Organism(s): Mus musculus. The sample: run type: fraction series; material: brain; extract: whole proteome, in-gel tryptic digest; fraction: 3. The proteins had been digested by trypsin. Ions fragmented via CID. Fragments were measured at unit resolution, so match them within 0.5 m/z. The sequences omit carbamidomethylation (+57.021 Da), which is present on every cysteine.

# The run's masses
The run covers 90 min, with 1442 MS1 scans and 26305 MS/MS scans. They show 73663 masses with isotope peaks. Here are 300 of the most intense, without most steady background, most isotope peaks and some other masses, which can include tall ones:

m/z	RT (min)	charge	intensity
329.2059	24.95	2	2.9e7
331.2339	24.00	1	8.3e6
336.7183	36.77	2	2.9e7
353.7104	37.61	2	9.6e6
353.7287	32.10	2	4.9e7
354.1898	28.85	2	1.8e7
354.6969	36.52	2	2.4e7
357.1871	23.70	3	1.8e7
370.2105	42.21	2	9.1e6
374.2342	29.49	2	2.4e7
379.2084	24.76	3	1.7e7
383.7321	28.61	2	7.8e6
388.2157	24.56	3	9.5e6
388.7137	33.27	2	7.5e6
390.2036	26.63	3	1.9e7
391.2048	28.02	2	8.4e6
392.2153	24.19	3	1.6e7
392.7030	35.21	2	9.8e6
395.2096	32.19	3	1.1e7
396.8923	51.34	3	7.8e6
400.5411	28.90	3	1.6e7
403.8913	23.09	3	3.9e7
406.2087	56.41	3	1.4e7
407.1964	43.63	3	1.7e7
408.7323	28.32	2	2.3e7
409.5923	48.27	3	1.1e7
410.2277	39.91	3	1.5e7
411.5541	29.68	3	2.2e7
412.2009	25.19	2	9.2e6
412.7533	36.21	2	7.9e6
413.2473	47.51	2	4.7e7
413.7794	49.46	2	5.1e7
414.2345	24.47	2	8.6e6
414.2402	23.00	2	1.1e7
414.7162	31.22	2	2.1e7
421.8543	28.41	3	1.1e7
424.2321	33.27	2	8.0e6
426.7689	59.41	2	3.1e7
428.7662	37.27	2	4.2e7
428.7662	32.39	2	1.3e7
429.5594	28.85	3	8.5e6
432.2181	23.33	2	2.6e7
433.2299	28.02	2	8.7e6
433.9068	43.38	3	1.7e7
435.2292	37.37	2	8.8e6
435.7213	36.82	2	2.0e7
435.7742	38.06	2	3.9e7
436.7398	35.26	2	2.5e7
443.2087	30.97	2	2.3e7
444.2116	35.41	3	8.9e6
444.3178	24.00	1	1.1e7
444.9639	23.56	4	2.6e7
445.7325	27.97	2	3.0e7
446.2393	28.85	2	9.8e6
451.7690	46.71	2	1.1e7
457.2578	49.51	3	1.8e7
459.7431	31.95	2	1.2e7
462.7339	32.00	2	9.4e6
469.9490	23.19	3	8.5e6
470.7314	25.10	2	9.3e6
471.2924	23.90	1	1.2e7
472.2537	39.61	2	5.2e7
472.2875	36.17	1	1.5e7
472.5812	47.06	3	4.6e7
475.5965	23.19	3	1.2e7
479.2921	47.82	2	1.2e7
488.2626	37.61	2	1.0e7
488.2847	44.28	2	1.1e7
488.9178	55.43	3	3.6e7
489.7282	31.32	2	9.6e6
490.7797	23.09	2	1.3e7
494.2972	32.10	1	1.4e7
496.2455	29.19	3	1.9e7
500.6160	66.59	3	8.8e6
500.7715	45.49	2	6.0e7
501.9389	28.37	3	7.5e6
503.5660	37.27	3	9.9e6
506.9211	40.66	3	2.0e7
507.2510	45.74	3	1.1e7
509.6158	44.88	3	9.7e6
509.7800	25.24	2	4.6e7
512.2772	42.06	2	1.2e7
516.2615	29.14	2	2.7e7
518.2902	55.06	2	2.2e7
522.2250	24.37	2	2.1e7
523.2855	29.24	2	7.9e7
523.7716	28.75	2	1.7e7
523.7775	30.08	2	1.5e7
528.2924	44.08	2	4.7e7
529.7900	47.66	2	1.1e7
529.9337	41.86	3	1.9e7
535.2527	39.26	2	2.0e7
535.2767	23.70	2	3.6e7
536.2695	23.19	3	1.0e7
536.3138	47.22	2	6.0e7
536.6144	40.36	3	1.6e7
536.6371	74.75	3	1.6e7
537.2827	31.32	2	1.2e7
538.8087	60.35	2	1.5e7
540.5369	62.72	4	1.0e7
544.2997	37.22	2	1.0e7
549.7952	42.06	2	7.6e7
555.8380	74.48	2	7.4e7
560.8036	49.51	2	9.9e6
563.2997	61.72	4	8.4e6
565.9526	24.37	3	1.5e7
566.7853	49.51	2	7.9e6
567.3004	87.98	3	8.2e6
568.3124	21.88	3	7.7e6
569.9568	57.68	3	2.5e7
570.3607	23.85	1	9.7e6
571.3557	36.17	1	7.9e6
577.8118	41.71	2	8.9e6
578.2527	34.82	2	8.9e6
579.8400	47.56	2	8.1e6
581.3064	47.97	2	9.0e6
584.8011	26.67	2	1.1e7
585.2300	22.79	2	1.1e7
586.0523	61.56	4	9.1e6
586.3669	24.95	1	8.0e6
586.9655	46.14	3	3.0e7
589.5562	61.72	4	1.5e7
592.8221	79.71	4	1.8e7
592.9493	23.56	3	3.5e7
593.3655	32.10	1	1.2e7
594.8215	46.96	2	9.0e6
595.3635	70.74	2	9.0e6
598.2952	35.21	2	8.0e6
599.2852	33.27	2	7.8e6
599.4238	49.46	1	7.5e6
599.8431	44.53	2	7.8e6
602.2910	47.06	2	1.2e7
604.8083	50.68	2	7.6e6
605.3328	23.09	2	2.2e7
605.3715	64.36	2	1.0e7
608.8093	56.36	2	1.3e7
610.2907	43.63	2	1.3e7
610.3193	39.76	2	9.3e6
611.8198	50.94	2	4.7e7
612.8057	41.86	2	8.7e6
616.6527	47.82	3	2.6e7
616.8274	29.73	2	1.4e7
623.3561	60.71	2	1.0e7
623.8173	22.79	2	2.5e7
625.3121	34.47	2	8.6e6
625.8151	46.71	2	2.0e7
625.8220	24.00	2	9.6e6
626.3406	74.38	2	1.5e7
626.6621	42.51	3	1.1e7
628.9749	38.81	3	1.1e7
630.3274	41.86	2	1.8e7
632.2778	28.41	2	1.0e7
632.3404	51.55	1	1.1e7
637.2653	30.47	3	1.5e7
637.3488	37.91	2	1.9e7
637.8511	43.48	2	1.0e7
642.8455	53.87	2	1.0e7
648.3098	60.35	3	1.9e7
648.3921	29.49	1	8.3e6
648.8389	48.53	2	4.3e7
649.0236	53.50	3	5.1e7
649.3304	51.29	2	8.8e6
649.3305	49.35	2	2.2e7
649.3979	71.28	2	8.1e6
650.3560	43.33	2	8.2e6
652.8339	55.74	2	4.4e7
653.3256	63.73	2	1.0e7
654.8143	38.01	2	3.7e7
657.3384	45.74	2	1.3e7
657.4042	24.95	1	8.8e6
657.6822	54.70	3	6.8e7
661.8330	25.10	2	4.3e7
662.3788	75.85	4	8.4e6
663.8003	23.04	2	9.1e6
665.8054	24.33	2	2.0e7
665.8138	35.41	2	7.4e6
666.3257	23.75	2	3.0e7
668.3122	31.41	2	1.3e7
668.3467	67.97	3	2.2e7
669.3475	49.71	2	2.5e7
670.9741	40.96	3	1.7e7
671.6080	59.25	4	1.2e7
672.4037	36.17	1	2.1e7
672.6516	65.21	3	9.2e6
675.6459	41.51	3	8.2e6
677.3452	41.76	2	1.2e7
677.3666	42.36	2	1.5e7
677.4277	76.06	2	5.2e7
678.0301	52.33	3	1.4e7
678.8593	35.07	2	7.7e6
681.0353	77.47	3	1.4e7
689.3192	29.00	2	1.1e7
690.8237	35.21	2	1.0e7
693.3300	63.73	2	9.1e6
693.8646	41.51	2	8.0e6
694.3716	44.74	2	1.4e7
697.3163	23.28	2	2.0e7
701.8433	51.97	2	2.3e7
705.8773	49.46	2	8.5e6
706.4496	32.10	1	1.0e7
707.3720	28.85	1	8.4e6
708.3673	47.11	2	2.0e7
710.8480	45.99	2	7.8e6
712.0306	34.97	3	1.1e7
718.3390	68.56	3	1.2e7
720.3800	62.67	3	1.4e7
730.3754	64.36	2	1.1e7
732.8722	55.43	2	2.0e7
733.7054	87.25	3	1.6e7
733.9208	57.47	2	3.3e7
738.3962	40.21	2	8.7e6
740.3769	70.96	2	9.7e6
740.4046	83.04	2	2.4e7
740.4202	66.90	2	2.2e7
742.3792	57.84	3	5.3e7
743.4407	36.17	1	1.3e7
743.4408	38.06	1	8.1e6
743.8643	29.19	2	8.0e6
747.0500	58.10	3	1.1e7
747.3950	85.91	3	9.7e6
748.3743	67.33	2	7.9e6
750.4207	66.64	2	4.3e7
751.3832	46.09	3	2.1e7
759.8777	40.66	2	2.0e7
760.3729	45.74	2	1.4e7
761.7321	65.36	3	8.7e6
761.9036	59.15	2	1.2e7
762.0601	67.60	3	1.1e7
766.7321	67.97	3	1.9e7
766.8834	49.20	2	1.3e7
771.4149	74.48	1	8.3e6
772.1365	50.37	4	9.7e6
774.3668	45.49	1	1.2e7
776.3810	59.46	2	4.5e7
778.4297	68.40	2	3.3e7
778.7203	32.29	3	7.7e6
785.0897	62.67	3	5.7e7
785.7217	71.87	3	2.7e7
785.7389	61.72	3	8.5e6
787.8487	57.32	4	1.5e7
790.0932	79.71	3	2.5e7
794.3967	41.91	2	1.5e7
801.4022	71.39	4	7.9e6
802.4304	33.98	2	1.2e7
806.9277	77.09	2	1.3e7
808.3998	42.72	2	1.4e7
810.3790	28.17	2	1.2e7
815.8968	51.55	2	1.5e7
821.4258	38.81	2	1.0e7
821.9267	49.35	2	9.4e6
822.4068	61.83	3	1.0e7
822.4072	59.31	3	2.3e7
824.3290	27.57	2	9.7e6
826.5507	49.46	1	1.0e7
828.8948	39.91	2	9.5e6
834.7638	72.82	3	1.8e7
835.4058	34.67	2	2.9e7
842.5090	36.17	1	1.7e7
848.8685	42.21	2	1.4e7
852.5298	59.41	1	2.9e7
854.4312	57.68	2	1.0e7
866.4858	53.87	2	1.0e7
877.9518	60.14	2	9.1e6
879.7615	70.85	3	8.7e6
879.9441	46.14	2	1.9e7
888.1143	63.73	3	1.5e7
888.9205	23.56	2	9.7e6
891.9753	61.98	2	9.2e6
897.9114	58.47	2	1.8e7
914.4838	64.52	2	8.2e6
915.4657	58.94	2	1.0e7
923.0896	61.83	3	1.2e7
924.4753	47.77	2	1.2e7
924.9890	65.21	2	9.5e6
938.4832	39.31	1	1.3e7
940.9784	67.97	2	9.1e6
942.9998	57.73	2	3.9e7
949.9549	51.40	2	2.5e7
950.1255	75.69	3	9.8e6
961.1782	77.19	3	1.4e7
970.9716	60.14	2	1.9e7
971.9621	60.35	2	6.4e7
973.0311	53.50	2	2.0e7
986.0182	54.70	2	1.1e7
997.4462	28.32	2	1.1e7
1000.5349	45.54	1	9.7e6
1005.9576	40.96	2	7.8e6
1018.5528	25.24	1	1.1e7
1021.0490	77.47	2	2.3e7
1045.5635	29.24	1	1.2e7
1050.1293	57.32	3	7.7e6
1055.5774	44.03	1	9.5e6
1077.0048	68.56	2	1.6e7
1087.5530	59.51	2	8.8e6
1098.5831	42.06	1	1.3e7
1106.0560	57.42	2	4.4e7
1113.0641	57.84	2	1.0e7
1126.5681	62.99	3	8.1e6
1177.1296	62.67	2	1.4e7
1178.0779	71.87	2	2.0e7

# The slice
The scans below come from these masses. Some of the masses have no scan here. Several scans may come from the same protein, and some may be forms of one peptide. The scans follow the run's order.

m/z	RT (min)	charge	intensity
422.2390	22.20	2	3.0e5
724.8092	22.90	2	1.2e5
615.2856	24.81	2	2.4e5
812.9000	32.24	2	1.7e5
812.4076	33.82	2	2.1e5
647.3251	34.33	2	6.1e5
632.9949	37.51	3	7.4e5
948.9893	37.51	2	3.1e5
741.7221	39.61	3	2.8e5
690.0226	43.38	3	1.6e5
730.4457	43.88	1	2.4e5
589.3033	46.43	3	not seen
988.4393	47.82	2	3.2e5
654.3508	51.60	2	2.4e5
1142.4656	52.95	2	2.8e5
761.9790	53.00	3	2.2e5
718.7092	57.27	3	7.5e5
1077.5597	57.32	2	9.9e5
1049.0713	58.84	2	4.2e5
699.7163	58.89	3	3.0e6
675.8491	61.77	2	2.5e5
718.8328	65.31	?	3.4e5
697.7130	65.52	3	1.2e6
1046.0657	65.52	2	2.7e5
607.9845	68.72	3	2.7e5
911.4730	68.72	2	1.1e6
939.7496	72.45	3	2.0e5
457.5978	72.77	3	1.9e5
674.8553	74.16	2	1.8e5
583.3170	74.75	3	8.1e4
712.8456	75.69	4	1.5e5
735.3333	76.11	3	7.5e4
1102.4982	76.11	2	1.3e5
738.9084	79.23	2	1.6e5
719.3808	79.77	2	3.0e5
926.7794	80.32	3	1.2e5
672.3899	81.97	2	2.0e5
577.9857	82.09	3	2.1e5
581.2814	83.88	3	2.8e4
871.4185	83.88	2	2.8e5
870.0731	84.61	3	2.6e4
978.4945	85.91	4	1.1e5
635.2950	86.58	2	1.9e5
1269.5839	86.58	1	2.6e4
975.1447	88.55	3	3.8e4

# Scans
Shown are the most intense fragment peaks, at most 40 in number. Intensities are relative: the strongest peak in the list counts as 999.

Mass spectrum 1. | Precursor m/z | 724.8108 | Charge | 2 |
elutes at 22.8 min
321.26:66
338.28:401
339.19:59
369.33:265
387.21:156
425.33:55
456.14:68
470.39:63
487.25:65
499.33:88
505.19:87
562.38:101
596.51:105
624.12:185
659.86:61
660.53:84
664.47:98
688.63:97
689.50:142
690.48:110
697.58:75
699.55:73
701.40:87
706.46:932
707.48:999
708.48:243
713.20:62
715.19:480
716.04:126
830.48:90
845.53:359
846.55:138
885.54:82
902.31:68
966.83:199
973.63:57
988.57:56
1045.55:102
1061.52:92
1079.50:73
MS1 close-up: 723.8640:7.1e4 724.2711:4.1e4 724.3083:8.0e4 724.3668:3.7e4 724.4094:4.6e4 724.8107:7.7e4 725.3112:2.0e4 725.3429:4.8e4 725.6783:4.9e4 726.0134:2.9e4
Identified fragments: 369.33 y_3 +PPR, 470.39 y_4 +T, 701.40 y_6 +AC, 830.48 y_7 +E, 988.57 y_9 +GT, 1045.55 y_10 +G, 659.86 y_13^2 +DSA, 1079.50 b_11, 499.33 b_6-18, 1061.52 b_11-18, 715.19 p-18^2
Possible identities: {"EDSAGGTEACTPPR as its M+1 isotope": 0.99}
Protein: Microtubule-associated serine/threonine-protein kinase 1 (Mast1, Q9R1L5)

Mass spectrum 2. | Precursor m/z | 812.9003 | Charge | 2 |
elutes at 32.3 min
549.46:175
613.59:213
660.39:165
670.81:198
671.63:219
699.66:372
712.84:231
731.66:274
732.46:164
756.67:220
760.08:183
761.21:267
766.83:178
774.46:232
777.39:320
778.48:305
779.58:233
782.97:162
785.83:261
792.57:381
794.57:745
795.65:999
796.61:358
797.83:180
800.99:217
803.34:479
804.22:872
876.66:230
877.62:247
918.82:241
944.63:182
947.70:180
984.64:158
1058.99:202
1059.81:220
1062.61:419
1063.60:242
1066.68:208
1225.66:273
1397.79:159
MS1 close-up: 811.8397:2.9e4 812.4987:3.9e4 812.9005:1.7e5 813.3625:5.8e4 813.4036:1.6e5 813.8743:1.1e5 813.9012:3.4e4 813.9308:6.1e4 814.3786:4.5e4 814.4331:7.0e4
Identified fragments: 549.46 y_5, 777.39 y_7 +NN, 876.66 y_8 +V, 947.70 y_9 +A, 1062.61 y_10 +N(+0.98), 1225.66 y_11 +Y, 613.59 y_11^2, 1397.79 y_13 +TA, 699.66 y_13^2, 660.39 b_6-18, 944.63 b_9-18, 804.22 p-18^2, 1063.60 y_10 iso1
Possible identities: {"QVTAYN(+0.98)AVNNSTVSR": 0.70, "QVTAYNAVNN(+0.98)STVSR": 0.10}
The fragments leave the site open.
Protein: Plexin-A4 (Plxna4, Q80UG2), if the peptide is right

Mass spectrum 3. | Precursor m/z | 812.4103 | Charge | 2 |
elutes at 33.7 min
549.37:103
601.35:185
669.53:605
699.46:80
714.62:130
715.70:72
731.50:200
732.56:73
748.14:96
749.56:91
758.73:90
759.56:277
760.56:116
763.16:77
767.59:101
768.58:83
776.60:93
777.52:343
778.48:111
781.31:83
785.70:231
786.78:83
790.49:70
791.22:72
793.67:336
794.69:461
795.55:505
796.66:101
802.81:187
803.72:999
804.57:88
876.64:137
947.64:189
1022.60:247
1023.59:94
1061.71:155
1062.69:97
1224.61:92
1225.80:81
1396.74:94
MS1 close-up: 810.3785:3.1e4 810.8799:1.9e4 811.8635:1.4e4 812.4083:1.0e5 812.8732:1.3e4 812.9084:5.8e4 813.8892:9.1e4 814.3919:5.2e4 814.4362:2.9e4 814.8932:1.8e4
Identified fragments: 549.37 y_5, 777.52 y_7 +NN, 876.64 y_8 +V, 947.64 y_9 +A, 1061.71 y_10 +N, 1224.61 y_11 +Y, 1396.74 y_13 +TA, 759.56 y_7-18, 731.50 b_7-17, 803.72 p-18^2, 732.56 b_7-17 iso1, 760.56 y_7-18 iso1, 778.48 y_7 iso1, 1062.69 y_10 iso1, 1225.80 y_11 iso1
Possible identities: {"QVTAYNAVNNSTVSR": 0.99}
Protein: Plexin-A4 (Plxna4, Q80UG2)

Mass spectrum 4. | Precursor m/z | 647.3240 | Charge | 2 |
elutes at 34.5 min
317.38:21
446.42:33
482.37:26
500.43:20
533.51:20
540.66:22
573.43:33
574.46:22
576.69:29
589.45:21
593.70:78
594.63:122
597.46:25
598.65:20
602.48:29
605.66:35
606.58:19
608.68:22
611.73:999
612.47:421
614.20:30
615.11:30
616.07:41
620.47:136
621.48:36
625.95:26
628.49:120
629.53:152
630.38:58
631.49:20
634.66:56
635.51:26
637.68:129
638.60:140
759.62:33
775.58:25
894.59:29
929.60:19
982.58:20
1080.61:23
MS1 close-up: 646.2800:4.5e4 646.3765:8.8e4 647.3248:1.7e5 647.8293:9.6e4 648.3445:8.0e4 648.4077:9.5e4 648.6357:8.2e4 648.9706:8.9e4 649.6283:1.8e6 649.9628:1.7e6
Identified fragments: 573.43 y_5, 775.58 y_7 +TT, 620.47 b_6, 638.60 p-18^2, 621.48 b_6 iso1
Possible identities: {"DGFQATTQGQLK": 0.90}
Protein: Dedicator of cytokinesis protein 1 (Dock1, Q8BUR4)

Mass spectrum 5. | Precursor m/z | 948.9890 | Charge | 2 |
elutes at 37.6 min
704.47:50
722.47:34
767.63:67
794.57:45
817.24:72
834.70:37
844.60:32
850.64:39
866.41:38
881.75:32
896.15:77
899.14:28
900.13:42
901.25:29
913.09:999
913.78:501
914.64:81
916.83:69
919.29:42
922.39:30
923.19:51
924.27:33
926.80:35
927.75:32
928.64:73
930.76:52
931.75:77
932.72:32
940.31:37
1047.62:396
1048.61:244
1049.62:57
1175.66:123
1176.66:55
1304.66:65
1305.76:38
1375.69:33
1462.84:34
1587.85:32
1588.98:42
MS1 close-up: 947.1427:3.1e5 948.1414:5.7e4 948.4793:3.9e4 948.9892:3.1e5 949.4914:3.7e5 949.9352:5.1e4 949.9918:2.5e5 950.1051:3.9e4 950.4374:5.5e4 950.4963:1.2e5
Identified fragments: 794.57 y_6, 1047.62 y_9 +PGV, 1175.66 y_10 +K, 1304.66 y_11 +E, 1375.69 y_12 +A, 1462.84 y_13 +S, 767.63 y_14^2 +A, 722.47 b_7, 850.64 b_8 +K, 1587.85 b_15, 704.47 b_7-18, 1048.61 y_9 iso1, 1176.66 y_10 iso1, 1305.76 y_11 iso1
Possible identities: {"TYVASAEKPGVNEQLYK": 0.99}
Protein: Dedicator of cytokinesis protein 1 (Dock1, Q8BUR4)

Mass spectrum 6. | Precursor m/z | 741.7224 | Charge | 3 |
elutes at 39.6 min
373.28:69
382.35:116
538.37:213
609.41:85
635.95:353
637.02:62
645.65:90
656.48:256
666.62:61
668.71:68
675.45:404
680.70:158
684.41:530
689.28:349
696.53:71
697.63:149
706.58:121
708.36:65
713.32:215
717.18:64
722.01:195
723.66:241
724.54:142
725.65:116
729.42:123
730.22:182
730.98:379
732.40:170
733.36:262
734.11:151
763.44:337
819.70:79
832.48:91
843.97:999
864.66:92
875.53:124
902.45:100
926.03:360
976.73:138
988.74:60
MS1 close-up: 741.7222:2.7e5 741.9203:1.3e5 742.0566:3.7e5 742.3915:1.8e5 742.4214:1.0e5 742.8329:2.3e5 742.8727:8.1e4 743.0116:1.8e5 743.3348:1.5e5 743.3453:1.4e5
Identified fragments: 666.62 y_6, 763.44 y_7 +P, 382.35 y_7^2, 864.66 y_8 +T, 696.53 y_13^2, 832.48 b_8, 680.70 b_13^2, 730.98 b_14^2 +T, 926.03 b_18^2, 976.73 b_19^2 +T, 656.48 b_6-18, 722.01 b_14-18^2
Possible identities: {"RFSVSPASPSSQQTPPPVTPR": 0.90}
Protein: Dedicator of cytokinesis protein 1 (Dock1, Q8BUR4)

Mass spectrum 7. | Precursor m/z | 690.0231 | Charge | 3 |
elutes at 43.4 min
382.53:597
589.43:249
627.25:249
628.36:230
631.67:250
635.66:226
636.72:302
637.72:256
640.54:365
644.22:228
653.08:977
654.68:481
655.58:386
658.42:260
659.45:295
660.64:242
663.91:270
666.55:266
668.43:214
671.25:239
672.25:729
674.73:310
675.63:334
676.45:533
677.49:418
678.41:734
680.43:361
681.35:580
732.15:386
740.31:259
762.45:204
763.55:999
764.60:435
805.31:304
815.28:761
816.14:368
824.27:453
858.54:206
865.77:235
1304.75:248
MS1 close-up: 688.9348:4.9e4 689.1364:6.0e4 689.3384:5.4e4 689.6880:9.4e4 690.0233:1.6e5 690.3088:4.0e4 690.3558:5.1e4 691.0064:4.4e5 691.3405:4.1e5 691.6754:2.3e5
Identified fragments: 666.55 y_6, 763.55 y_7 +P, 382.53 y_7^2, 740.31 y_14^2, 824.27 y_16^2 +PA, 589.43 b_6, 676.45 b_7 +S, 1304.75 b_13, 653.08 b_13^2, 858.54 y_17-18^2, 658.42 b_7-18, 644.22 b_13-18^2, 764.60 y_7 iso1
Possible identities: {"FSVSPASPSSQQTPPPVTPR as its M+1 isotope": 0.80}
Protein: Dedicator of cytokinesis protein 1 (Dock1, Q8BUR4), if the peptide is right

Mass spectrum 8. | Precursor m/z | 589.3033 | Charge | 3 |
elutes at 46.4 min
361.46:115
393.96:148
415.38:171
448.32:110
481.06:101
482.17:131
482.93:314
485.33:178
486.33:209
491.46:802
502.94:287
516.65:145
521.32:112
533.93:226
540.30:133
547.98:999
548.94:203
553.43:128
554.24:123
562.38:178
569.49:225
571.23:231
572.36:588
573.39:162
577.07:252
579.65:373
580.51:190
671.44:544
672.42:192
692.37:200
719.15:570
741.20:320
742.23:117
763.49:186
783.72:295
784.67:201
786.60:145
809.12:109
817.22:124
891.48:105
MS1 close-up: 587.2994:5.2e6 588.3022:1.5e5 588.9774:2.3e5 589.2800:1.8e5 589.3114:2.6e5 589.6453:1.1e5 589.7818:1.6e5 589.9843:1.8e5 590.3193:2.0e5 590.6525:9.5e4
Identified fragments: 485.33 y_3 +FYR, 572.36 y_4 +S, 671.44 y_5 +V, 741.20 y_12^2, 540.30 y_13^3 +H, 491.46 b_8^2, 547.98 b_9^2 +I, 521.32 y_8^2 or b_4-17, 573.39 y_4 iso1, 672.42 y_5 iso1
Possible identities: {"FHRPVSEQIVSFYR as its M+1 isotope": 0.45, "FHRPVSEQ(+0.98)IVSFYR": 0.20, "FHR(+0.98)PVSEQIVSFYR": 0.10}
Protein: Dedicator of cytokinesis protein 1 (Dock1, Q8BUR4), if the peptide is right

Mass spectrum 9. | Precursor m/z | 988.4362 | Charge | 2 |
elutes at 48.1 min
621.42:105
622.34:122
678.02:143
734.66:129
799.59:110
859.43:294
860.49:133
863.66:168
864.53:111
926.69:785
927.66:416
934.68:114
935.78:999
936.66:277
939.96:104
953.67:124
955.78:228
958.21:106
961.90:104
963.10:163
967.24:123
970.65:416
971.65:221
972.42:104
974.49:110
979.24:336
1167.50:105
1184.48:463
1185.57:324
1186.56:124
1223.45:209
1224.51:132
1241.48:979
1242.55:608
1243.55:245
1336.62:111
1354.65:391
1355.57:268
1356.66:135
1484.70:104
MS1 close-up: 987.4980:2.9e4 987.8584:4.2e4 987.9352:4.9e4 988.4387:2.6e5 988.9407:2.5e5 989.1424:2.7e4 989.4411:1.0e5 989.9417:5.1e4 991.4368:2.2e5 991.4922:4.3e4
Identified fragments: 859.43 y_7, 974.49 y_8 +D, 1184.48 y_10 +PL, 1241.48 y_11 +G, 621.42 y_11^2, 1354.65 y_12 +L, 678.02 y_12^2, 734.66 y_13^2 +I, 863.66 y_15^2 +EE, 622.34 b_5, 1484.70 b_13, 1167.50 y_10-17, 1223.45 y_11-18, 1336.62 y_12-18, 979.24 p-18^2, 860.49 y_7 iso1, 1185.57 y_10 iso1, 1224.51 y_11-18 iso1, 1242.55 y_11 iso1, 1355.57 y_12 iso1
Possible identities: {"YSEEILGPLDHDDQCGK": 0.99}
Protein: Plexin-A4 (Plxna4, Q80UG2)

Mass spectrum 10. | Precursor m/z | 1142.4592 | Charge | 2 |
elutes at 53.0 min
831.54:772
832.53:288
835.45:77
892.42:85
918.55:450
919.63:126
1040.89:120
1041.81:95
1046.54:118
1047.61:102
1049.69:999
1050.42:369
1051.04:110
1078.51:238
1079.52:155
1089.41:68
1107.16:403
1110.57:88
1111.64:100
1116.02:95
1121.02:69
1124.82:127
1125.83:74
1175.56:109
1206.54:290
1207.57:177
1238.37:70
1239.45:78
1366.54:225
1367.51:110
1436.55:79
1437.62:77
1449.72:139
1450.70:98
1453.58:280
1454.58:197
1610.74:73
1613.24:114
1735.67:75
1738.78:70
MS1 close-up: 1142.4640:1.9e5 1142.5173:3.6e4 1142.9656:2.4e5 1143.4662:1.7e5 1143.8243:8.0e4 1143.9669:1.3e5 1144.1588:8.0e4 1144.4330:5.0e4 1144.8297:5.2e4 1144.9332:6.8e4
Identified fragments: 831.54 y_7, 918.55 y_8 +S, 1046.54 y_9 +Q, 1206.54 y_10 +C, 1449.72 y_12 +GW, 1738.78 y_14 +EC, 1049.69 y_17^2 +PDF, 1107.16 y_18^2 +D, 835.45 b_7, 892.42 b_8 +G, 1078.51 b_9 +W, 1238.37 b_10 +C, 1366.54 b_11 +Q, 1453.58 b_12 +S, 1735.67 b_15 +PGQ, 1436.55 b_12-17, 1050.42 a_9, 832.53 y_7 iso1, 919.63 y_8 iso1, 1079.52 b_9 iso1, 1207.57 y_10 iso1, 1367.51 b_11 iso1, 1437.62 b_12-17 iso1, 1450.70 y_12 iso1, 1454.58 b_12 iso1
Possible identities: {"ADPDFECGWCQSPGQCTLR": 0.99}
Protein: Plexin-A4 (Plxna4, Q80UG2)

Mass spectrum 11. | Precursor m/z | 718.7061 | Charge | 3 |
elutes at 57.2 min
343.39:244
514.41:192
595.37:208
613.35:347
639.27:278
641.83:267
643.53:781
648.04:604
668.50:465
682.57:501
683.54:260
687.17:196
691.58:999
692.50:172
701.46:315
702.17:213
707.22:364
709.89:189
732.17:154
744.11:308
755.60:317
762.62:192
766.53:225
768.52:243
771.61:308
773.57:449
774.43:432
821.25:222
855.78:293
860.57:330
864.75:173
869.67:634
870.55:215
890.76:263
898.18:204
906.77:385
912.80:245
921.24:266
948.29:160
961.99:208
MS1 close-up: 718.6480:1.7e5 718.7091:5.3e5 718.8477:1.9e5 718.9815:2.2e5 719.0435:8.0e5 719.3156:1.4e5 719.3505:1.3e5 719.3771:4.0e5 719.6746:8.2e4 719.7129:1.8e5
Identified fragments: 343.39 y_3 +PVK, 668.50 y_6 +PEV, 755.60 y_7 +S, 869.67 y_8 +N, 648.04 y_12^2, 691.58 y_13^2 +S, 821.25 y_15^2 +CV, 864.75 y_16^2 +S, 921.24 y_17^2 +L, 514.41 b_5, 773.57 b_7 +CV, 860.57 b_8 +S, 643.53 b_12^2, 744.11 b_14^2 +NS, 906.77 b_17^2 +PEV, 732.17 y_14-18^2, 870.55 y_8 iso1
Possible identities: {"TLVLSCVSPDNVNSPEVPVK": 0.90}
Protein: Plexin-A4 (Plxna4, Q80UG2)

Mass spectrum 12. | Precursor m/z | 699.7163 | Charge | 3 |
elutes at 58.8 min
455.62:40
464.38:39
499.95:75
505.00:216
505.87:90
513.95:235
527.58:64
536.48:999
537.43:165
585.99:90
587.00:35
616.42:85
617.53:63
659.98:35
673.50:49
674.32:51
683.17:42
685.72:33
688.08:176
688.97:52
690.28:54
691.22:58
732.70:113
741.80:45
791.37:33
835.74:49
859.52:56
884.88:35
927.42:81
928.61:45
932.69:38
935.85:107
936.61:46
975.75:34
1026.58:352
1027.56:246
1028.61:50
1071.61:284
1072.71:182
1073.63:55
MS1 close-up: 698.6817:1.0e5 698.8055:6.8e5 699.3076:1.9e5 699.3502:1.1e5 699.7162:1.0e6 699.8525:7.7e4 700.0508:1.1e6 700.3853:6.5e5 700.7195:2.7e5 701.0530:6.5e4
Identified fragments: 616.42 y_6, 859.52 y_9 +GSV, 1071.61 y_11 +PD, 536.48 y_11^2, 585.99 y_12^2 +V, 935.85 y_18^2, 927.42 b_8, 464.38 b_8^2, 1026.58 b_9 +V, 513.95 b_9^2, 932.69 b_18^2, 928.61 b_8 iso1, 1027.56 b_9 iso1, 1072.71 y_11 iso1
Possible identities: {"LNTVAHYQVPDGSVVALVSK": 0.99}
Protein: Plexin-A4 (Plxna4, Q80UG2)

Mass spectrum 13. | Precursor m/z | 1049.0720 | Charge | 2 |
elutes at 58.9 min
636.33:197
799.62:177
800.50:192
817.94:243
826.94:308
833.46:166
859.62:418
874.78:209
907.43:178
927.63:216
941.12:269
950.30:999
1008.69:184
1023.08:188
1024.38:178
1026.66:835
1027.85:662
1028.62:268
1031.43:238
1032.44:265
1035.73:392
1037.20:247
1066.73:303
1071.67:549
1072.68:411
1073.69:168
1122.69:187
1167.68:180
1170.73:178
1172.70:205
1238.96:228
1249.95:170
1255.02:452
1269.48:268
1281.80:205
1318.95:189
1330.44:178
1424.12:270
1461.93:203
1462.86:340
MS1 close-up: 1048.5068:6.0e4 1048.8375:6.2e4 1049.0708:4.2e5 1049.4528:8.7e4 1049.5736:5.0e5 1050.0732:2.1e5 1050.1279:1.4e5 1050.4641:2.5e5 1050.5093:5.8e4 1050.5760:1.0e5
The same neutral mass as scan 12, in a different charge state and at about the same time. Shared peaks include scan 12's b_8, b_9, y_9 and y_11.
Identified fragments: 859.62 y_9, 1071.67 y_11 +PD, 1170.73 y_12 +V, 1461.93 y_14 +YQ, 636.33 b_6, 799.62 b_7 +Y, 927.63 b_8 +Q, 1026.66 b_9 +V, 1281.80 y_13-17, 1008.69 b_9-18, 1027.85 b_9 iso1, 1072.68 y_11 iso1
Possible identities: {"LNTVAHYQVPDGSVVALVSK": 0.90}
Protein: Plexin-A4 (Plxna4, Q80UG2)

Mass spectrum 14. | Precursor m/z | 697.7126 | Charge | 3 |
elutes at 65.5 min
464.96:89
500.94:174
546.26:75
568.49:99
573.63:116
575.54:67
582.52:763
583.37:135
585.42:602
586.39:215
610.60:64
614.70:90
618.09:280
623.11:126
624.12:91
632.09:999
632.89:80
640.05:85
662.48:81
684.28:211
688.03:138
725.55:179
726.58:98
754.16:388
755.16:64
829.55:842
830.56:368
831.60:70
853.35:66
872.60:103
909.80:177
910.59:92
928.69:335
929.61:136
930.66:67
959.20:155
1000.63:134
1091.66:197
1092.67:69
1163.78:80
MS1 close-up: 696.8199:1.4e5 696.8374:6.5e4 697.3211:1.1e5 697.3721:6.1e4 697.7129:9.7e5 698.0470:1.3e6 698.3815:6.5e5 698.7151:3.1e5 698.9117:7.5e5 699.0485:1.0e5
Identified fragments: 585.42 y_5, 829.55 y_7 +ED, 928.69 y_8 +V, 464.96 y_8^2, 1091.66 y_9 +Y, 546.26 y_9^2, 610.60 y_10^2 +Q, 684.28 y_11^2 +F, 725.55 b_6, 872.60 b_7 +F, 1000.63 b_8 +Q, 500.94 b_8^2, 1163.78 b_9 +Y, 582.52 b_9^2, 632.09 b_10^2 +V, 754.16 b_12^2 +ED, 853.35 b_14^2 +PT, 909.80 b_15^2 +I, 959.20 b_16^2 +V, 568.49 y_5-17, 573.63 b_9-18^2, 623.11 b_10-18^2, 586.39 y_5 iso1, 726.58 b_6 iso1, 830.56 y_7 iso1, 929.61 y_8 iso1, 1092.67 y_9 iso1
Possible identities: {"IRQDLVFQYVEDPTIVR": 0.99}
Protein: Plexin-A4 (Plxna4, Q80UG2)

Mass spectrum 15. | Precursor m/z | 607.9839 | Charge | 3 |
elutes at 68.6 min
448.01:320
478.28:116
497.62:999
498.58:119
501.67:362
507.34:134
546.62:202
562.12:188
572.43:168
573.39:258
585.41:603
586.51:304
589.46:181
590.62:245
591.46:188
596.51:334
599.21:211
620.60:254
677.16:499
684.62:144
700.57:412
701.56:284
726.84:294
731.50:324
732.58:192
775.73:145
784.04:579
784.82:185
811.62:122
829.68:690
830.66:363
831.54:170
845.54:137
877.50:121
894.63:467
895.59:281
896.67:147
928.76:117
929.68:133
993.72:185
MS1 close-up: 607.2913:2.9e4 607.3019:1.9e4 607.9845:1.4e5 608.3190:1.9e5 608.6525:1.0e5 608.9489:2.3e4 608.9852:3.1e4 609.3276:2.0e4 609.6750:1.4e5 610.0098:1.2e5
Against scan 14, the neutral mass is about 269.19 Da lighter. Shared peaks include that scan's y_5, y_7, y_8 and y_9^2. Moved by the same mass, divided by the ion's charge: that scan's b_8 to 731.50 (b_6 here), b_9 to 894.63 (b_7 here), b_9^2 to 448.01 (b_7^2 here), b_10^2 to 497.62 (b_8^2 here).
Identified fragments: 585.41 y_5, 700.57 y_6 +D, 829.68 y_7 +E, 928.76 y_8 +V, 546.62 y_9^2 +Y, 731.50 b_6, 894.63 b_7 +Y, 448.01 b_7^2, 993.72 b_8 +V, 497.62 b_8^2, 562.12 b_9^2 +E, 586.51 y_5 iso1, 732.58 b_6 iso1, 830.66 y_7 iso1, 895.59 b_7 iso1
Possible identities: {"QDLVFQYVEDPTIVR": 0.90}
Protein: Plexin-A4 (Plxna4, Q80UG2)

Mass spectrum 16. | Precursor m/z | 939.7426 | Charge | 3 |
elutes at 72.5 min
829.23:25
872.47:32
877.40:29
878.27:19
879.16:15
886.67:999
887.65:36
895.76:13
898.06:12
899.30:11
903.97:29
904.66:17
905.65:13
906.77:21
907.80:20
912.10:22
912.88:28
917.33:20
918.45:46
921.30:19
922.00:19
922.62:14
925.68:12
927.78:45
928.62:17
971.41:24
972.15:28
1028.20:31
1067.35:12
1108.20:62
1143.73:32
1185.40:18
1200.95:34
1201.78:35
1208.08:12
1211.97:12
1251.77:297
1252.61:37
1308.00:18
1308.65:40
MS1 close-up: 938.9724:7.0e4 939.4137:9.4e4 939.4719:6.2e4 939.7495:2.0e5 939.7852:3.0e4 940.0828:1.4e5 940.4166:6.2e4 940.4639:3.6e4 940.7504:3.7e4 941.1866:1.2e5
Identified fragments: 1028.20 y_18^2, 1108.20 y_19^2 +C, 1200.95 y_21^2 +DA, 1251.77 y_22^2 +T
Possible identities: {"N(+0.98)SITDACLSVVAQTFMDSCSTSEHR": 0.35}
Protein: Plexin-A4 (Plxna4, Q80UG2) (or a close relative), if the peptide is right

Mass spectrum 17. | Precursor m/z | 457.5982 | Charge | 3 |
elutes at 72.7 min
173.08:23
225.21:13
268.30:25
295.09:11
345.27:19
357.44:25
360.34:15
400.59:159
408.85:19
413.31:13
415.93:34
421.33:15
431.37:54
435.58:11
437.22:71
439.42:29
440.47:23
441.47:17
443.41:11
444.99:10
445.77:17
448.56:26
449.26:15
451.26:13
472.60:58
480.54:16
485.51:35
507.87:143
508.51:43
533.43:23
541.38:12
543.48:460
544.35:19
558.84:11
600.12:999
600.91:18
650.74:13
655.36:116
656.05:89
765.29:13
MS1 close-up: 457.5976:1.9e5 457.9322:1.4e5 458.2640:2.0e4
Identified fragments: 415.93 y_6^2, 472.60 y_7^2 +L, 507.87 y_8^2 +A, 543.48 y_9^2 +A, 600.12 y_10^2 +L, 400.59 y_10^3, 173.08 b_2 +AT, 357.44 b_4 +LA, 268.30 b_3-18
Possible identities: {"ATLAALIEHLYR": 0.99}
Protein: Arf-GAP with Rho-GAP domain, ANK repeat and PH domain-containing protein 2 (Arap2, Q8BZ05)

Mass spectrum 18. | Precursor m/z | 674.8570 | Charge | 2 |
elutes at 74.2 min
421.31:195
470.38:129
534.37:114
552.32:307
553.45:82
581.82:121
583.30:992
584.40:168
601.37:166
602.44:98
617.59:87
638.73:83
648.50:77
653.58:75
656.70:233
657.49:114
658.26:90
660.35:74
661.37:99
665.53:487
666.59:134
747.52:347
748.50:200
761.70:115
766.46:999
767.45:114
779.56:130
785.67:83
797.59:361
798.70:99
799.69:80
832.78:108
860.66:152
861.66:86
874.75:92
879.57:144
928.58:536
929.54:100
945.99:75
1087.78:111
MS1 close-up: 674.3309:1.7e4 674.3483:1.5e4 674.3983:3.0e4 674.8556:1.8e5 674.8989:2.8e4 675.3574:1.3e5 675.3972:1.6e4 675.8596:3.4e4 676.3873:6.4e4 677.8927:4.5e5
Identified fragments: 421.31 y_4, 552.32 y_5 +M, 665.53 y_6 +L, 766.46 y_7 +T, 879.57 y_8 +I, 470.38 b_4, 583.30 b_5 +I, 797.59 b_7 +TL, 928.58 b_8 +M, 534.37 y_5-18, 779.56 b_7-18, 553.45 y_5 iso1, 584.40 b_5 iso1, 666.59 y_6 iso1, 767.45 y_7 iso1, 798.70 b_7 iso1, 929.54 b_8 iso1
Possible identities: {"LEQVITLMSLDS": 0.90}
Protein: Plexin-A4 (Plxna4, Q80UG2)

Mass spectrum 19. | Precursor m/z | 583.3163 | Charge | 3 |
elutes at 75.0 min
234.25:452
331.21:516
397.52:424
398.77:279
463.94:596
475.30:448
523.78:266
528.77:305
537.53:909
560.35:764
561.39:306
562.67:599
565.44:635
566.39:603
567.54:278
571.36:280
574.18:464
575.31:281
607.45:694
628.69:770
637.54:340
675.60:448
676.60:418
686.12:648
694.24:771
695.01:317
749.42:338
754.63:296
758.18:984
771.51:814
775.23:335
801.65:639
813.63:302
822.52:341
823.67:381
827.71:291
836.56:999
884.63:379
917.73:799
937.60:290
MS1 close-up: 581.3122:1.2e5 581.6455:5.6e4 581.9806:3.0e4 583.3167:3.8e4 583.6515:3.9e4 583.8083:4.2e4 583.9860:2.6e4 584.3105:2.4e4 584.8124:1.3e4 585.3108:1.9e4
Identified fragments: 234.25 y_2 +SK, 475.30 y_4 +LQ, 574.18 y_5 +V, 675.60 y_6 +T, 822.52 y_7 +M(+15.99), 813.63 b_8, 463.94 b_9^2 +I, 537.53 b_10^2 +M(+15.99), 637.54 b_12^2 +TV, 694.24 b_13^2 +L, 758.18 b_14^2 +Q, 801.65 b_15^2 +S
Possible identities: {"DRGNVASLIM(+15.99)TVLQSK": 0.99}
Protein: Plexin-A4 (Plxna4, Q80UG2)

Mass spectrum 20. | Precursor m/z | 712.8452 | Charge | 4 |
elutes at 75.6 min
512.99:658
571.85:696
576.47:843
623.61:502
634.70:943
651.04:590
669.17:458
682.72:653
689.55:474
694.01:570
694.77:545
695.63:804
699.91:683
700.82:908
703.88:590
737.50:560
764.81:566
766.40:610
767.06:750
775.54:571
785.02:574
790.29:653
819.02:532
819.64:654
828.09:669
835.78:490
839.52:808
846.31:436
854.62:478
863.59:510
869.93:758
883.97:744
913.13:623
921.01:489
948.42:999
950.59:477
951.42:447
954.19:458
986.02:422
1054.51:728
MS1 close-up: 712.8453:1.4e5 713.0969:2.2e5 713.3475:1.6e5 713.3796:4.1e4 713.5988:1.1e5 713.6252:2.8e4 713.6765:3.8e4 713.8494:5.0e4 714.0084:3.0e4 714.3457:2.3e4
Identified fragments: 790.29 y_7, 775.54 y_14^2, 819.02 y_15^2 +S, 854.62 y_16^2 +A, 700.82 b_14^2
Possible identities: {"EHGYLGNLSAVASTEGTIEETLNEASR": 0.75}
Protein: Reticulon-4 (Rtn4, Q99P72), if the peptide is right

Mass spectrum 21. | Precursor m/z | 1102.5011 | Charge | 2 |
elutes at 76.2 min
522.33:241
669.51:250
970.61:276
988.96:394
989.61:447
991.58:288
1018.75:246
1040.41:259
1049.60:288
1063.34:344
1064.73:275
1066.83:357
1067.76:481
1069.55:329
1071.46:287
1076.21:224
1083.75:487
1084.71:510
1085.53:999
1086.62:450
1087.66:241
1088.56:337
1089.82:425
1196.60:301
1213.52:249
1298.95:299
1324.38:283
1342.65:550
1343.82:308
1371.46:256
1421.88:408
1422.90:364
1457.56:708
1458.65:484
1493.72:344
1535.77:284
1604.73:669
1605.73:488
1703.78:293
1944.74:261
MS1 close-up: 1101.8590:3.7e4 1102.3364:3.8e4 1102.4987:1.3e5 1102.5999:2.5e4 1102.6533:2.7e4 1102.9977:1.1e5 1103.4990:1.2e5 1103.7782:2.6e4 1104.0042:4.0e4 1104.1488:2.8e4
Identified fragments: 522.33 y_4, 669.51 y_5 +F, 1085.53 y_9, 1213.52 y_10 +Q, 1342.65 y_11 +E, 1457.56 y_12 +D, 1604.73 y_13 +F, 1703.78 y_14 +V, 988.96 y_16^2 +LC, 991.58 b_8, 1535.77 b_13, 1944.74 b_16 +FFD, 1196.60 y_10-17, 1086.62 y_9 iso1, 1343.82 y_11 iso1, 1458.65 y_12 iso1, 1605.73 y_13 iso1
Possible identities: {"VQLCVFDEQGDEDFFDLK": 0.99}
Protein: Protein diaphanous homolog 1 (Diaph1, O08808)

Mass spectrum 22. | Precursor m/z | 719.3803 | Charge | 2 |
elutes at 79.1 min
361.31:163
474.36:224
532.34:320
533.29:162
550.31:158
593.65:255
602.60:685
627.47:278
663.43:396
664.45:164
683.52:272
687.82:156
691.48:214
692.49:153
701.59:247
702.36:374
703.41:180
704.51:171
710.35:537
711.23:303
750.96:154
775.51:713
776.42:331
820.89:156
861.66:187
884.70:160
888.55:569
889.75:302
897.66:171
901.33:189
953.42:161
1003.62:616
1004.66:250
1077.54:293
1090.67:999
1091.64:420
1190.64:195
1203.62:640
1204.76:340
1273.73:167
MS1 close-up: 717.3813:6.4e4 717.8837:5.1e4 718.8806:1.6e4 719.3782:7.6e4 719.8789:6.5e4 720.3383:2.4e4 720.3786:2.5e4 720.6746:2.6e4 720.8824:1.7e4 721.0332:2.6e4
Identified fragments: 361.31 y_3 +LTK, 474.36 y_4 +L, 775.51 y_7 +DDA, 888.55 y_8 +I, 1003.62 y_9 +D, 1090.67 y_10 +S, 1203.62 y_11 +L, 602.60 y_11^2, 550.31 b_5, 663.43 b_6 +I, 1077.54 b_10, 1190.64 b_11 +L, 532.34 b_5-18, 1273.73 b_12-18, 710.35 p-18^2, 664.45 b_6 iso1, 776.42 y_7 iso1, 1004.66 y_9 iso1, 1091.64 y_10 iso1, 1204.76 y_11 iso1
Possible identities: {"SFLSDIDDALLTK": 0.99}
Protein: Arf-GAP with Rho-GAP domain, ANK repeat and PH domain-containing protein 2 (Arap2, Q8BZ05)

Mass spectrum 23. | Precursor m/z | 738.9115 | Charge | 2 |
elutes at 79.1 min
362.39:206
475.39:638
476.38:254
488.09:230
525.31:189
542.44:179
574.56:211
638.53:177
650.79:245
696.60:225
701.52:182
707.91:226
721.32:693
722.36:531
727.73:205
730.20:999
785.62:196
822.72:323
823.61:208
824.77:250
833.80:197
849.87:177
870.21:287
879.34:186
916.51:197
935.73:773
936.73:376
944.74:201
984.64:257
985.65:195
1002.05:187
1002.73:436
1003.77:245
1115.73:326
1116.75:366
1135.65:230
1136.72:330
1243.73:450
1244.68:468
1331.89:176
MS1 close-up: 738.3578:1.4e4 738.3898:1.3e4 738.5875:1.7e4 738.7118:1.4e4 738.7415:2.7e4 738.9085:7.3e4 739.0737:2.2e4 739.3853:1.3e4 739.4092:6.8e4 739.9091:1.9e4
Relative to scan 19, this peptide measures about 271.12 Da lighter. Recurring here: that scan's y_4, y_5 and y_7. Shifted by that mass: scan 19's b_8 to 542.44 (b_6 here).
Identified fragments: 362.39 y_3 +QSK, 475.39 y_4 +L, 574.56 y_5 +V, 822.72 y_7 +M(+15.99)T, 935.73 y_8 +I, 1135.65 y_10 +SL, 542.44 b_6, 1002.73 b_10, 1115.73 b_11 +L, 1243.73 b_12 +Q, 525.31 b_6-17, 638.53 b_7-17, 785.62 b_8-17, 984.64 b_10-18, 730.20 p-18^2, 476.38 y_4 iso1, 823.61 y_7 iso1, 936.73 y_8 iso1, 1003.77 b_10 iso1
Possible identities: {"GNVASLIM(+15.99)TVLQSK": 0.99}
Protein: Plexin-A4 (Plxna4, Q80UG2)

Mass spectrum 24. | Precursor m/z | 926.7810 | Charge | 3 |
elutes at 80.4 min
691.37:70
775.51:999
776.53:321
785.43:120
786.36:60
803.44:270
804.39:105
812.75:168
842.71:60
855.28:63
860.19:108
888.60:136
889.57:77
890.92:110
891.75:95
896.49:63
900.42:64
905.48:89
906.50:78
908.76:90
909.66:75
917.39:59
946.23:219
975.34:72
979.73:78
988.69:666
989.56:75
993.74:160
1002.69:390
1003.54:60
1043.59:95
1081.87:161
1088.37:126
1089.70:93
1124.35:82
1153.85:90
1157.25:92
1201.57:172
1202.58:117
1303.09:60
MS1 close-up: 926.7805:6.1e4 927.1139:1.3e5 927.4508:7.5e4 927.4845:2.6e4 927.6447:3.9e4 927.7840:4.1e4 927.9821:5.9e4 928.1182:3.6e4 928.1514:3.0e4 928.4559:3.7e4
Identified fragments: 775.51 y_6, 888.60 y_7 +I, 988.69 y_17^2, 1081.87 y_18^2 +W, 1153.85 y_20^2 +GS, 803.44 b_7, 900.42 b_8 +P, 946.23 b_17^2, 1002.69 b_18^2 +I, 979.73 y_17-18^2, 785.43 b_7-18, 993.74 b_18-18^2, 776.53 y_6 iso1, 804.39 b_7 iso1
Possible identities: {"ACQLGSWPTDDLTGCDLIPVQYLR": 0.90}
Protein: Metabotropic glutamate receptor 5 (Grm5, Q3UVX5)

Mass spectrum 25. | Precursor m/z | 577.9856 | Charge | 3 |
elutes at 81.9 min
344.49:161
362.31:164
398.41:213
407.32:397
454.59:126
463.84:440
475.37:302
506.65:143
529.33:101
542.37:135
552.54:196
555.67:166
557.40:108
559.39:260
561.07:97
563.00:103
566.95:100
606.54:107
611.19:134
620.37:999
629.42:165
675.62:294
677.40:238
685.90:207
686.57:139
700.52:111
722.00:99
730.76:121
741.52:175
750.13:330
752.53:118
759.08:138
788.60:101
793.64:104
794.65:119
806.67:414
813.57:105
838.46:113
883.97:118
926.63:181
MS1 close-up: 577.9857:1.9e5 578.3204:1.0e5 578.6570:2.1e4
Relative to scan 19, the neutral mass is about 15.99 Da lighter. The peaks in common include that scan's b_8, b_9^2, y_4 and y_6. Shifted by that mass, divided by the ion's charge: scan 19's b_10^2 to 529.33, b_12^2 to 629.42, b_13^2 to 685.90, b_14^2 to 750.13, b_15^2 to 793.64.
Identified fragments: 362.31 y_3 +QSK, 475.37 y_4 +L, 675.62 y_6 +TV, 806.67 y_7 +M, 542.37 b_5, 700.52 b_7 +AS, 813.57 b_8 +L, 407.32 b_8^2, 926.63 b_9 +I, 463.84 b_9^2, 529.33 b_10^2 +M, 629.42 b_12^2 +TV, 685.90 b_13^2 +L, 750.13 b_14^2 +Q, 793.64 b_15^2 +S, 557.40 y_5-17, 398.41 b_8-18^2, 620.37 b_12-18^2
Possible identities: {"DRGNVASLIMTVLQSK": 0.99}
Protein: Plexin-A4 (Plxna4, Q80UG2)

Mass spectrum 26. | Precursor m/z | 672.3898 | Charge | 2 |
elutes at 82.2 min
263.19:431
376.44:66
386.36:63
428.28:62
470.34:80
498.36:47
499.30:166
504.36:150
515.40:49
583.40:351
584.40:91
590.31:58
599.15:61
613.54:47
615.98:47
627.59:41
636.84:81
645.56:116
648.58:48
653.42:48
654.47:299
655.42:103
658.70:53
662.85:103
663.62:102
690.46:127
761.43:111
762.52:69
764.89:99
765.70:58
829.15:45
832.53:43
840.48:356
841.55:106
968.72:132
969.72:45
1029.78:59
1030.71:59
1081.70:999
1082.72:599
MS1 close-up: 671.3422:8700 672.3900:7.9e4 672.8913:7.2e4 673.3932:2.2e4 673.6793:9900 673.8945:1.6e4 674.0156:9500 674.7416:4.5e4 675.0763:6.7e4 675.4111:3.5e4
Identified fragments: 263.19 y_2 +PF, 376.44 y_3 +I, 504.36 y_4 +Q, 690.46 y_5 +W, 761.43 y_6 +A, 615.98 y_10^2, 470.34 b_4, 583.40 b_5 +I, 654.47 b_6 +A, 840.48 b_7 +W, 968.72 b_8 +Q, 1081.70 b_9 +I, 584.40 b_5 iso1, 655.42 b_6 iso1, 762.52 y_6 iso1, 841.55 b_7 iso1, 969.72 b_8 iso1, 1082.72 b_9 iso1
Possible identities: {"LKDLIAWQIPF": 0.99}
Protein: Dedicator of cytokinesis protein 1 (Dock1, Q8BUR4) (or a close relative)

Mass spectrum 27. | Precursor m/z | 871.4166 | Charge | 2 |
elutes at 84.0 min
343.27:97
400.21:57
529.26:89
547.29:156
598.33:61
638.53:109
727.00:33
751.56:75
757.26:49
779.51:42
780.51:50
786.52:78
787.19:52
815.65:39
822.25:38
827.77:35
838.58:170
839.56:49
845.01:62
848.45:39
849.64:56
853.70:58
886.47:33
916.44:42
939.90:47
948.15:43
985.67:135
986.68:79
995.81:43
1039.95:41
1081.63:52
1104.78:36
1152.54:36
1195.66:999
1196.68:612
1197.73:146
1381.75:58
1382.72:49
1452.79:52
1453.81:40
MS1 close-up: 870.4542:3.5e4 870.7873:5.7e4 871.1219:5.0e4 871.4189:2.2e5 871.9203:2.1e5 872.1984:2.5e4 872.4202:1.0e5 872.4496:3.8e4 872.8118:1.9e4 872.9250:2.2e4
Identified fragments: 638.53 y_5, 751.56 y_6 +L, 838.58 y_7 +S, 985.67 y_8 +F, 1195.66 y_10 +PL, 598.33 y_10^2, 1381.75 y_12 +GE, 1452.79 y_13 +A, 727.00 y_13^2, 547.29 b_5, 757.26 b_7 +PL, 1104.78 b_10 +FSL, 1081.63 y_9-17, 343.27 b_3-18, 400.21 b_4-18, 529.26 b_5-18, 886.47 b_8-18, 839.56 y_7 iso1, 986.68 y_8 iso1, 1196.68 y_10 iso1, 1382.72 y_12 iso1, 1453.81 y_13 iso1
Possible identities: {"ECAGEPLFSLFCAIK": 0.99}
Protein: Plexin-A4 (Plxna4, Q80UG2)

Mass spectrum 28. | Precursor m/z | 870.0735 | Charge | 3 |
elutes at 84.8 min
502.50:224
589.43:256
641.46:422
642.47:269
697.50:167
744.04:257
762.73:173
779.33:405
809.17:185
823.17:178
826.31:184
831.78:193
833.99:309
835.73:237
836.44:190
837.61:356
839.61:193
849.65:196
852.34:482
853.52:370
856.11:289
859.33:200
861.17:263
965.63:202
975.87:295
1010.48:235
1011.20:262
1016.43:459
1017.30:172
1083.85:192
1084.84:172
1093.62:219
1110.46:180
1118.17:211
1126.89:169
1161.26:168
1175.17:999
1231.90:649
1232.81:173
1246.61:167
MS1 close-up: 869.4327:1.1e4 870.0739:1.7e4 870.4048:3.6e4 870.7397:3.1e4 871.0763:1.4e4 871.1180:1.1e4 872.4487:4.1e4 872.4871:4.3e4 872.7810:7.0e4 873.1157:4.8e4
Identified fragments: 502.50 y_4, 589.43 y_5 +S, 823.17 y_13^2, 1083.85 y_17^2, 1093.62 b_9, 744.04 b_12^2 +MFD, 1175.17 b_19^2, 1231.90 b_20^2 +L, 1010.48 b_16^2 or y_16-18^2
Possible identities: {"ELAEQYETEMFDYEQLSELLK": 0.90}
Protein: Dedicator of cytokinesis protein 1 (Dock1, Q8BUR4)

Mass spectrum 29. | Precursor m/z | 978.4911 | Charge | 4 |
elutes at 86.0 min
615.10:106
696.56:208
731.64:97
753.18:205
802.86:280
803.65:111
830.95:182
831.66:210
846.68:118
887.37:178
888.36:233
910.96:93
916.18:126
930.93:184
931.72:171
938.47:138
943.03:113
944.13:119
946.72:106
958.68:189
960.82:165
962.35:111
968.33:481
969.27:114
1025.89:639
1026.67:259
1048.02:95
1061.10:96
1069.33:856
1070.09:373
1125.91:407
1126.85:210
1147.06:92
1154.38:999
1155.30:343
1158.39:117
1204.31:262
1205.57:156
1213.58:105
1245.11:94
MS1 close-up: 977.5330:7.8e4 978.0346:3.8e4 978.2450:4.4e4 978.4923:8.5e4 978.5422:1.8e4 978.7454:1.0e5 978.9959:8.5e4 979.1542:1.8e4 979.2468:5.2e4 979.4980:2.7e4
Identified fragments: 1025.89 y_19^2, 1069.33 y_20^2 +S, 1125.91 y_21^2 +I, 1154.38 y_22^2 +G, 1204.31 y_23^2 +V, 887.37 b_9, 930.93 b_19^2
Possible identities: {"ALCGLTEAAAQAAYLVGISDPN(+0.98)SQAGHQGLVDPIQFAR": 0.40, "ALCGLTEAAAQAAYLVGISDPNSQAGHQ(+0.98)GLVDPIQFAR": 0.15, "ALCGLTEAAAQAAYLVGISDPNSQ(+0.98)AGHQGLVDPIQFAR": 0.15, "ALCGLTEAAAQAAYLVGISDPNSQAGHQGLVDPIQ(+0.98)FAR": 0.05}
The fragments leave the site open.
Protein: Talin-2 (Tln2, Q71LX4), if the peptide is right

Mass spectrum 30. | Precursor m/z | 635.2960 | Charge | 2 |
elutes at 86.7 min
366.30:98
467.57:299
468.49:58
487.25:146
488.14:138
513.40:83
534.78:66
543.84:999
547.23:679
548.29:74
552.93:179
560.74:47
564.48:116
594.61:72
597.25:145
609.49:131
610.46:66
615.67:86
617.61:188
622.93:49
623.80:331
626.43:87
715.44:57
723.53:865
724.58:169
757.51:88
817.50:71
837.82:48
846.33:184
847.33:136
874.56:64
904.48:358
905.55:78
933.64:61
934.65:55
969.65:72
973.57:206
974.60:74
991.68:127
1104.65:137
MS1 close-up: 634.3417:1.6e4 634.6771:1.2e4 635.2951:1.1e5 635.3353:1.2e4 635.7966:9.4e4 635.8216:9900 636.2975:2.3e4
Compared with scan 27, the neutral mass is about 472.24 Da lighter. Recurring here: scan 27's b_5, b_7 and b_10. Shifted by that mass: scan 27's y_7 to 366.30 (y_3 here), y_8 to 513.40 (y_4 here), y_10 to 723.53 (y_6 here).
Identified fragments: 366.30 y_3 +SLF, 513.40 y_4 +F, 723.53 y_6 +PL, 547.23 b_5, 757.51 b_7 +PL, 904.48 b_8 +F, 1104.65 b_10 +SL, 973.57 b_9-18, 548.29 b_5 iso1, 724.58 y_6 iso1, 905.55 b_8 iso1, 974.60 b_9-18 iso1
Possible identities: {"ECAGEPLFSLF": 0.99}
Protein: Plexin-A4 (Plxna4, Q80UG2)

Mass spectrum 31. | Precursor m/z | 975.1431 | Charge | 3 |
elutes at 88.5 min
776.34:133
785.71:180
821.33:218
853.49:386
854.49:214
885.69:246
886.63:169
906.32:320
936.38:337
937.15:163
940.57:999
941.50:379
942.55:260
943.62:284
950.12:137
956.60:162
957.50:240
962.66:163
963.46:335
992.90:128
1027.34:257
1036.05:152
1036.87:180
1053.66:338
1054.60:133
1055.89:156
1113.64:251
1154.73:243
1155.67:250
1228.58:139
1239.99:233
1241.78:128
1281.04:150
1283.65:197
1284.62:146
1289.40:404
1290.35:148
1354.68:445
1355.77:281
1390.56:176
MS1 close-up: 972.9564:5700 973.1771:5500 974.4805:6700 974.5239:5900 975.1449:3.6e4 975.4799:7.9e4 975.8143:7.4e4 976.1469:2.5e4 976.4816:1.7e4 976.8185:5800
Identified fragments: 853.49 y_7, 940.57 y_8 +S, 1053.66 y_9 +L, 1154.73 y_10 +T, 1283.65 y_11 +E, 1354.68 y_12 +A, 906.32 y_16^2, 1055.89 y_19^2 +EAV, 943.62 b_7, 1113.64 b_9 +AV, 1241.78 b_10 +Q, 785.71 b_13^2 +QSI, 821.33 b_14^2 +A, 885.69 b_15^2 +E, 936.38 b_16^2 +T, 992.90 b_17^2 +L, 1036.05 b_18^2 +S, 1239.99 b_21^2 +DYE, 1289.40 b_22^2 +V, 1027.34 b_18-18^2, 854.49 y_7 iso1, 941.50 y_8 iso1, 1054.60 y_9 iso1, 1284.62 y_11 iso1, 1355.77 y_12 iso1
Possible identities: {"EKQEWIEAVQQSIAETLSDYEVAEK": 0.99}
Protein: Arf-GAP with Rho-GAP domain, ANK repeat and PH domain-containing protein 2 (Arap2, Q8BZ05)

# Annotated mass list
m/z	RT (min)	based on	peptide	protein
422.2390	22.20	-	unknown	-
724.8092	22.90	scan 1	EDSAGGTEACTPPR as its M+1 isotope	Mast1
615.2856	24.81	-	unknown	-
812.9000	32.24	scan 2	QVTAYN(+0.98)AVNNSTVSR (uncertain)	Plxna4, if the peptide is right
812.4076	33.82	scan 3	QVTAYNAVNNSTVSR	Plxna4
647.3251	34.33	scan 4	DGFQATTQGQLK	Dock1
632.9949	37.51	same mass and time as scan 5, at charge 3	TYVASAEKPGVNEQLYK	Dock1
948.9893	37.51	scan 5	TYVASAEKPGVNEQLYK	Dock1
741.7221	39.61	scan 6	RFSVSPASPSSQQTPPPVTPR	Dock1
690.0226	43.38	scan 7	FSVSPASPSSQQTPPPVTPR as its M+1 isotope (uncertain)	Dock1, if the peptide is right
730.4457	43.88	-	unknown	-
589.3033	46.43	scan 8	FHRPVSEQIVSFYR as its M+1 isotope (only a guess)	Dock1, if the peptide is right
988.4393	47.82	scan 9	YSEEILGPLDHDDQCGK	Plxna4
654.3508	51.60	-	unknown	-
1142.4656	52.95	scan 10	ADPDFECGWCQSPGQCTLR	Plxna4
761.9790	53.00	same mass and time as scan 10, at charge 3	ADPDFECGWCQSPGQCTLR	Plxna4
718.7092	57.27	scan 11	TLVLSCVSPDNVNSPEVPVK	Plxna4
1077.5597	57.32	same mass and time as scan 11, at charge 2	TLVLSCVSPDNVNSPEVPVK	Plxna4
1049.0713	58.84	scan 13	LNTVAHYQVPDGSVVALVSK	Plxna4
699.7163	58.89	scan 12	LNTVAHYQVPDGSVVALVSK	Plxna4
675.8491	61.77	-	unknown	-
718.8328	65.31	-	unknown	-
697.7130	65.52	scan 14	IRQDLVFQYVEDPTIVR	Plxna4
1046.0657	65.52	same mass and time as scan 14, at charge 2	IRQDLVFQYVEDPTIVR	Plxna4
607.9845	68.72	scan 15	QDLVFQYVEDPTIVR	Plxna4
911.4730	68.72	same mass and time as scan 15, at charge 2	QDLVFQYVEDPTIVR	Plxna4
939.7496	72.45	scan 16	N(+0.98)SITDACLSVVAQTFMDSCSTSEHR (only a guess)	Plxna4 (or a close relative), if the peptide is right
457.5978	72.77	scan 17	ATLAALIEHLYR	Arap2
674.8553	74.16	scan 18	LEQVITLMSLDS	Plxna4
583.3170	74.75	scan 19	DRGNVASLIM(+15.99)TVLQSK	Plxna4
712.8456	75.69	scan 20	EHGYLGNLSAVASTEGTIEETLNEASR (uncertain)	Rtn4, if the peptide is right
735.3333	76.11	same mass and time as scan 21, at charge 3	VQLCVFDEQGDEDFFDLK	Diaph1
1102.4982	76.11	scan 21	VQLCVFDEQGDEDFFDLK	Diaph1
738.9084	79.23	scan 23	GNVASLIM(+15.99)TVLQSK	Plxna4
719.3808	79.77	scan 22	SFLSDIDDALLTK	Arap2
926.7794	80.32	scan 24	ACQLGSWPTDDLTGCDLIPVQYLR	Grm5
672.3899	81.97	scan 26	LKDLIAWQIPF	Dock1 (or a close relative)
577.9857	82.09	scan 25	DRGNVASLIMTVLQSK	Plxna4
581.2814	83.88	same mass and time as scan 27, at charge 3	ECAGEPLFSLFCAIK	Plxna4
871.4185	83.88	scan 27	ECAGEPLFSLFCAIK	Plxna4
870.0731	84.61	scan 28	ELAEQYETEMFDYEQLSELLK	Dock1
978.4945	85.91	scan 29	ALCGLTEAAAQAAYLVGISDPN(+0.98)SQAGHQGLVDPIQFAR (only a guess)	Tln2, if the peptide is right
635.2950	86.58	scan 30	ECAGEPLFSLF	Plxna4
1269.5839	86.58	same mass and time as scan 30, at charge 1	ECAGEPLFSLF	Plxna4
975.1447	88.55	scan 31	EKQEWIEAVQQSIAETLSDYEVAEK	Arap2

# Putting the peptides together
- Scans 3, 9, 10, 11, 12, 13, 14, 15, 18, 19, 23, 25, 27 and 30: 12 peptides of Plexin-A4 (Plxna4, Q80UG2). These scans cover residues 816-834, 1027-1043, 1381-1396, 1451-1465, 1498-1517, 1580-1614, 1859-1875 and 1882-1893 of its 1893 residues. Scans 2 and 16 may belong here too.
- Scans 4, 5, 6, 26 and 28: 5 peptides of Dedicator of cytokinesis protein 1 (Dock1, Q8BUR4). These scans cover residues 721-737, 1262-1273, 1299-1319, 1564-1574 and 1754-1774 of its 1865 residues. 1 of the peptides could also come from a close relative. Scans 7 and 8 may belong here too.
- Scans 17, 22 and 31: 3 peptides of Arf-GAP with Rho-GAP domain, ANK repeat and PH domain-containing protein 2 (Arap2, Q8BZ05). These scans cover residues 664-688, 1189-1201 and 1236-1247 of its 1703 residues.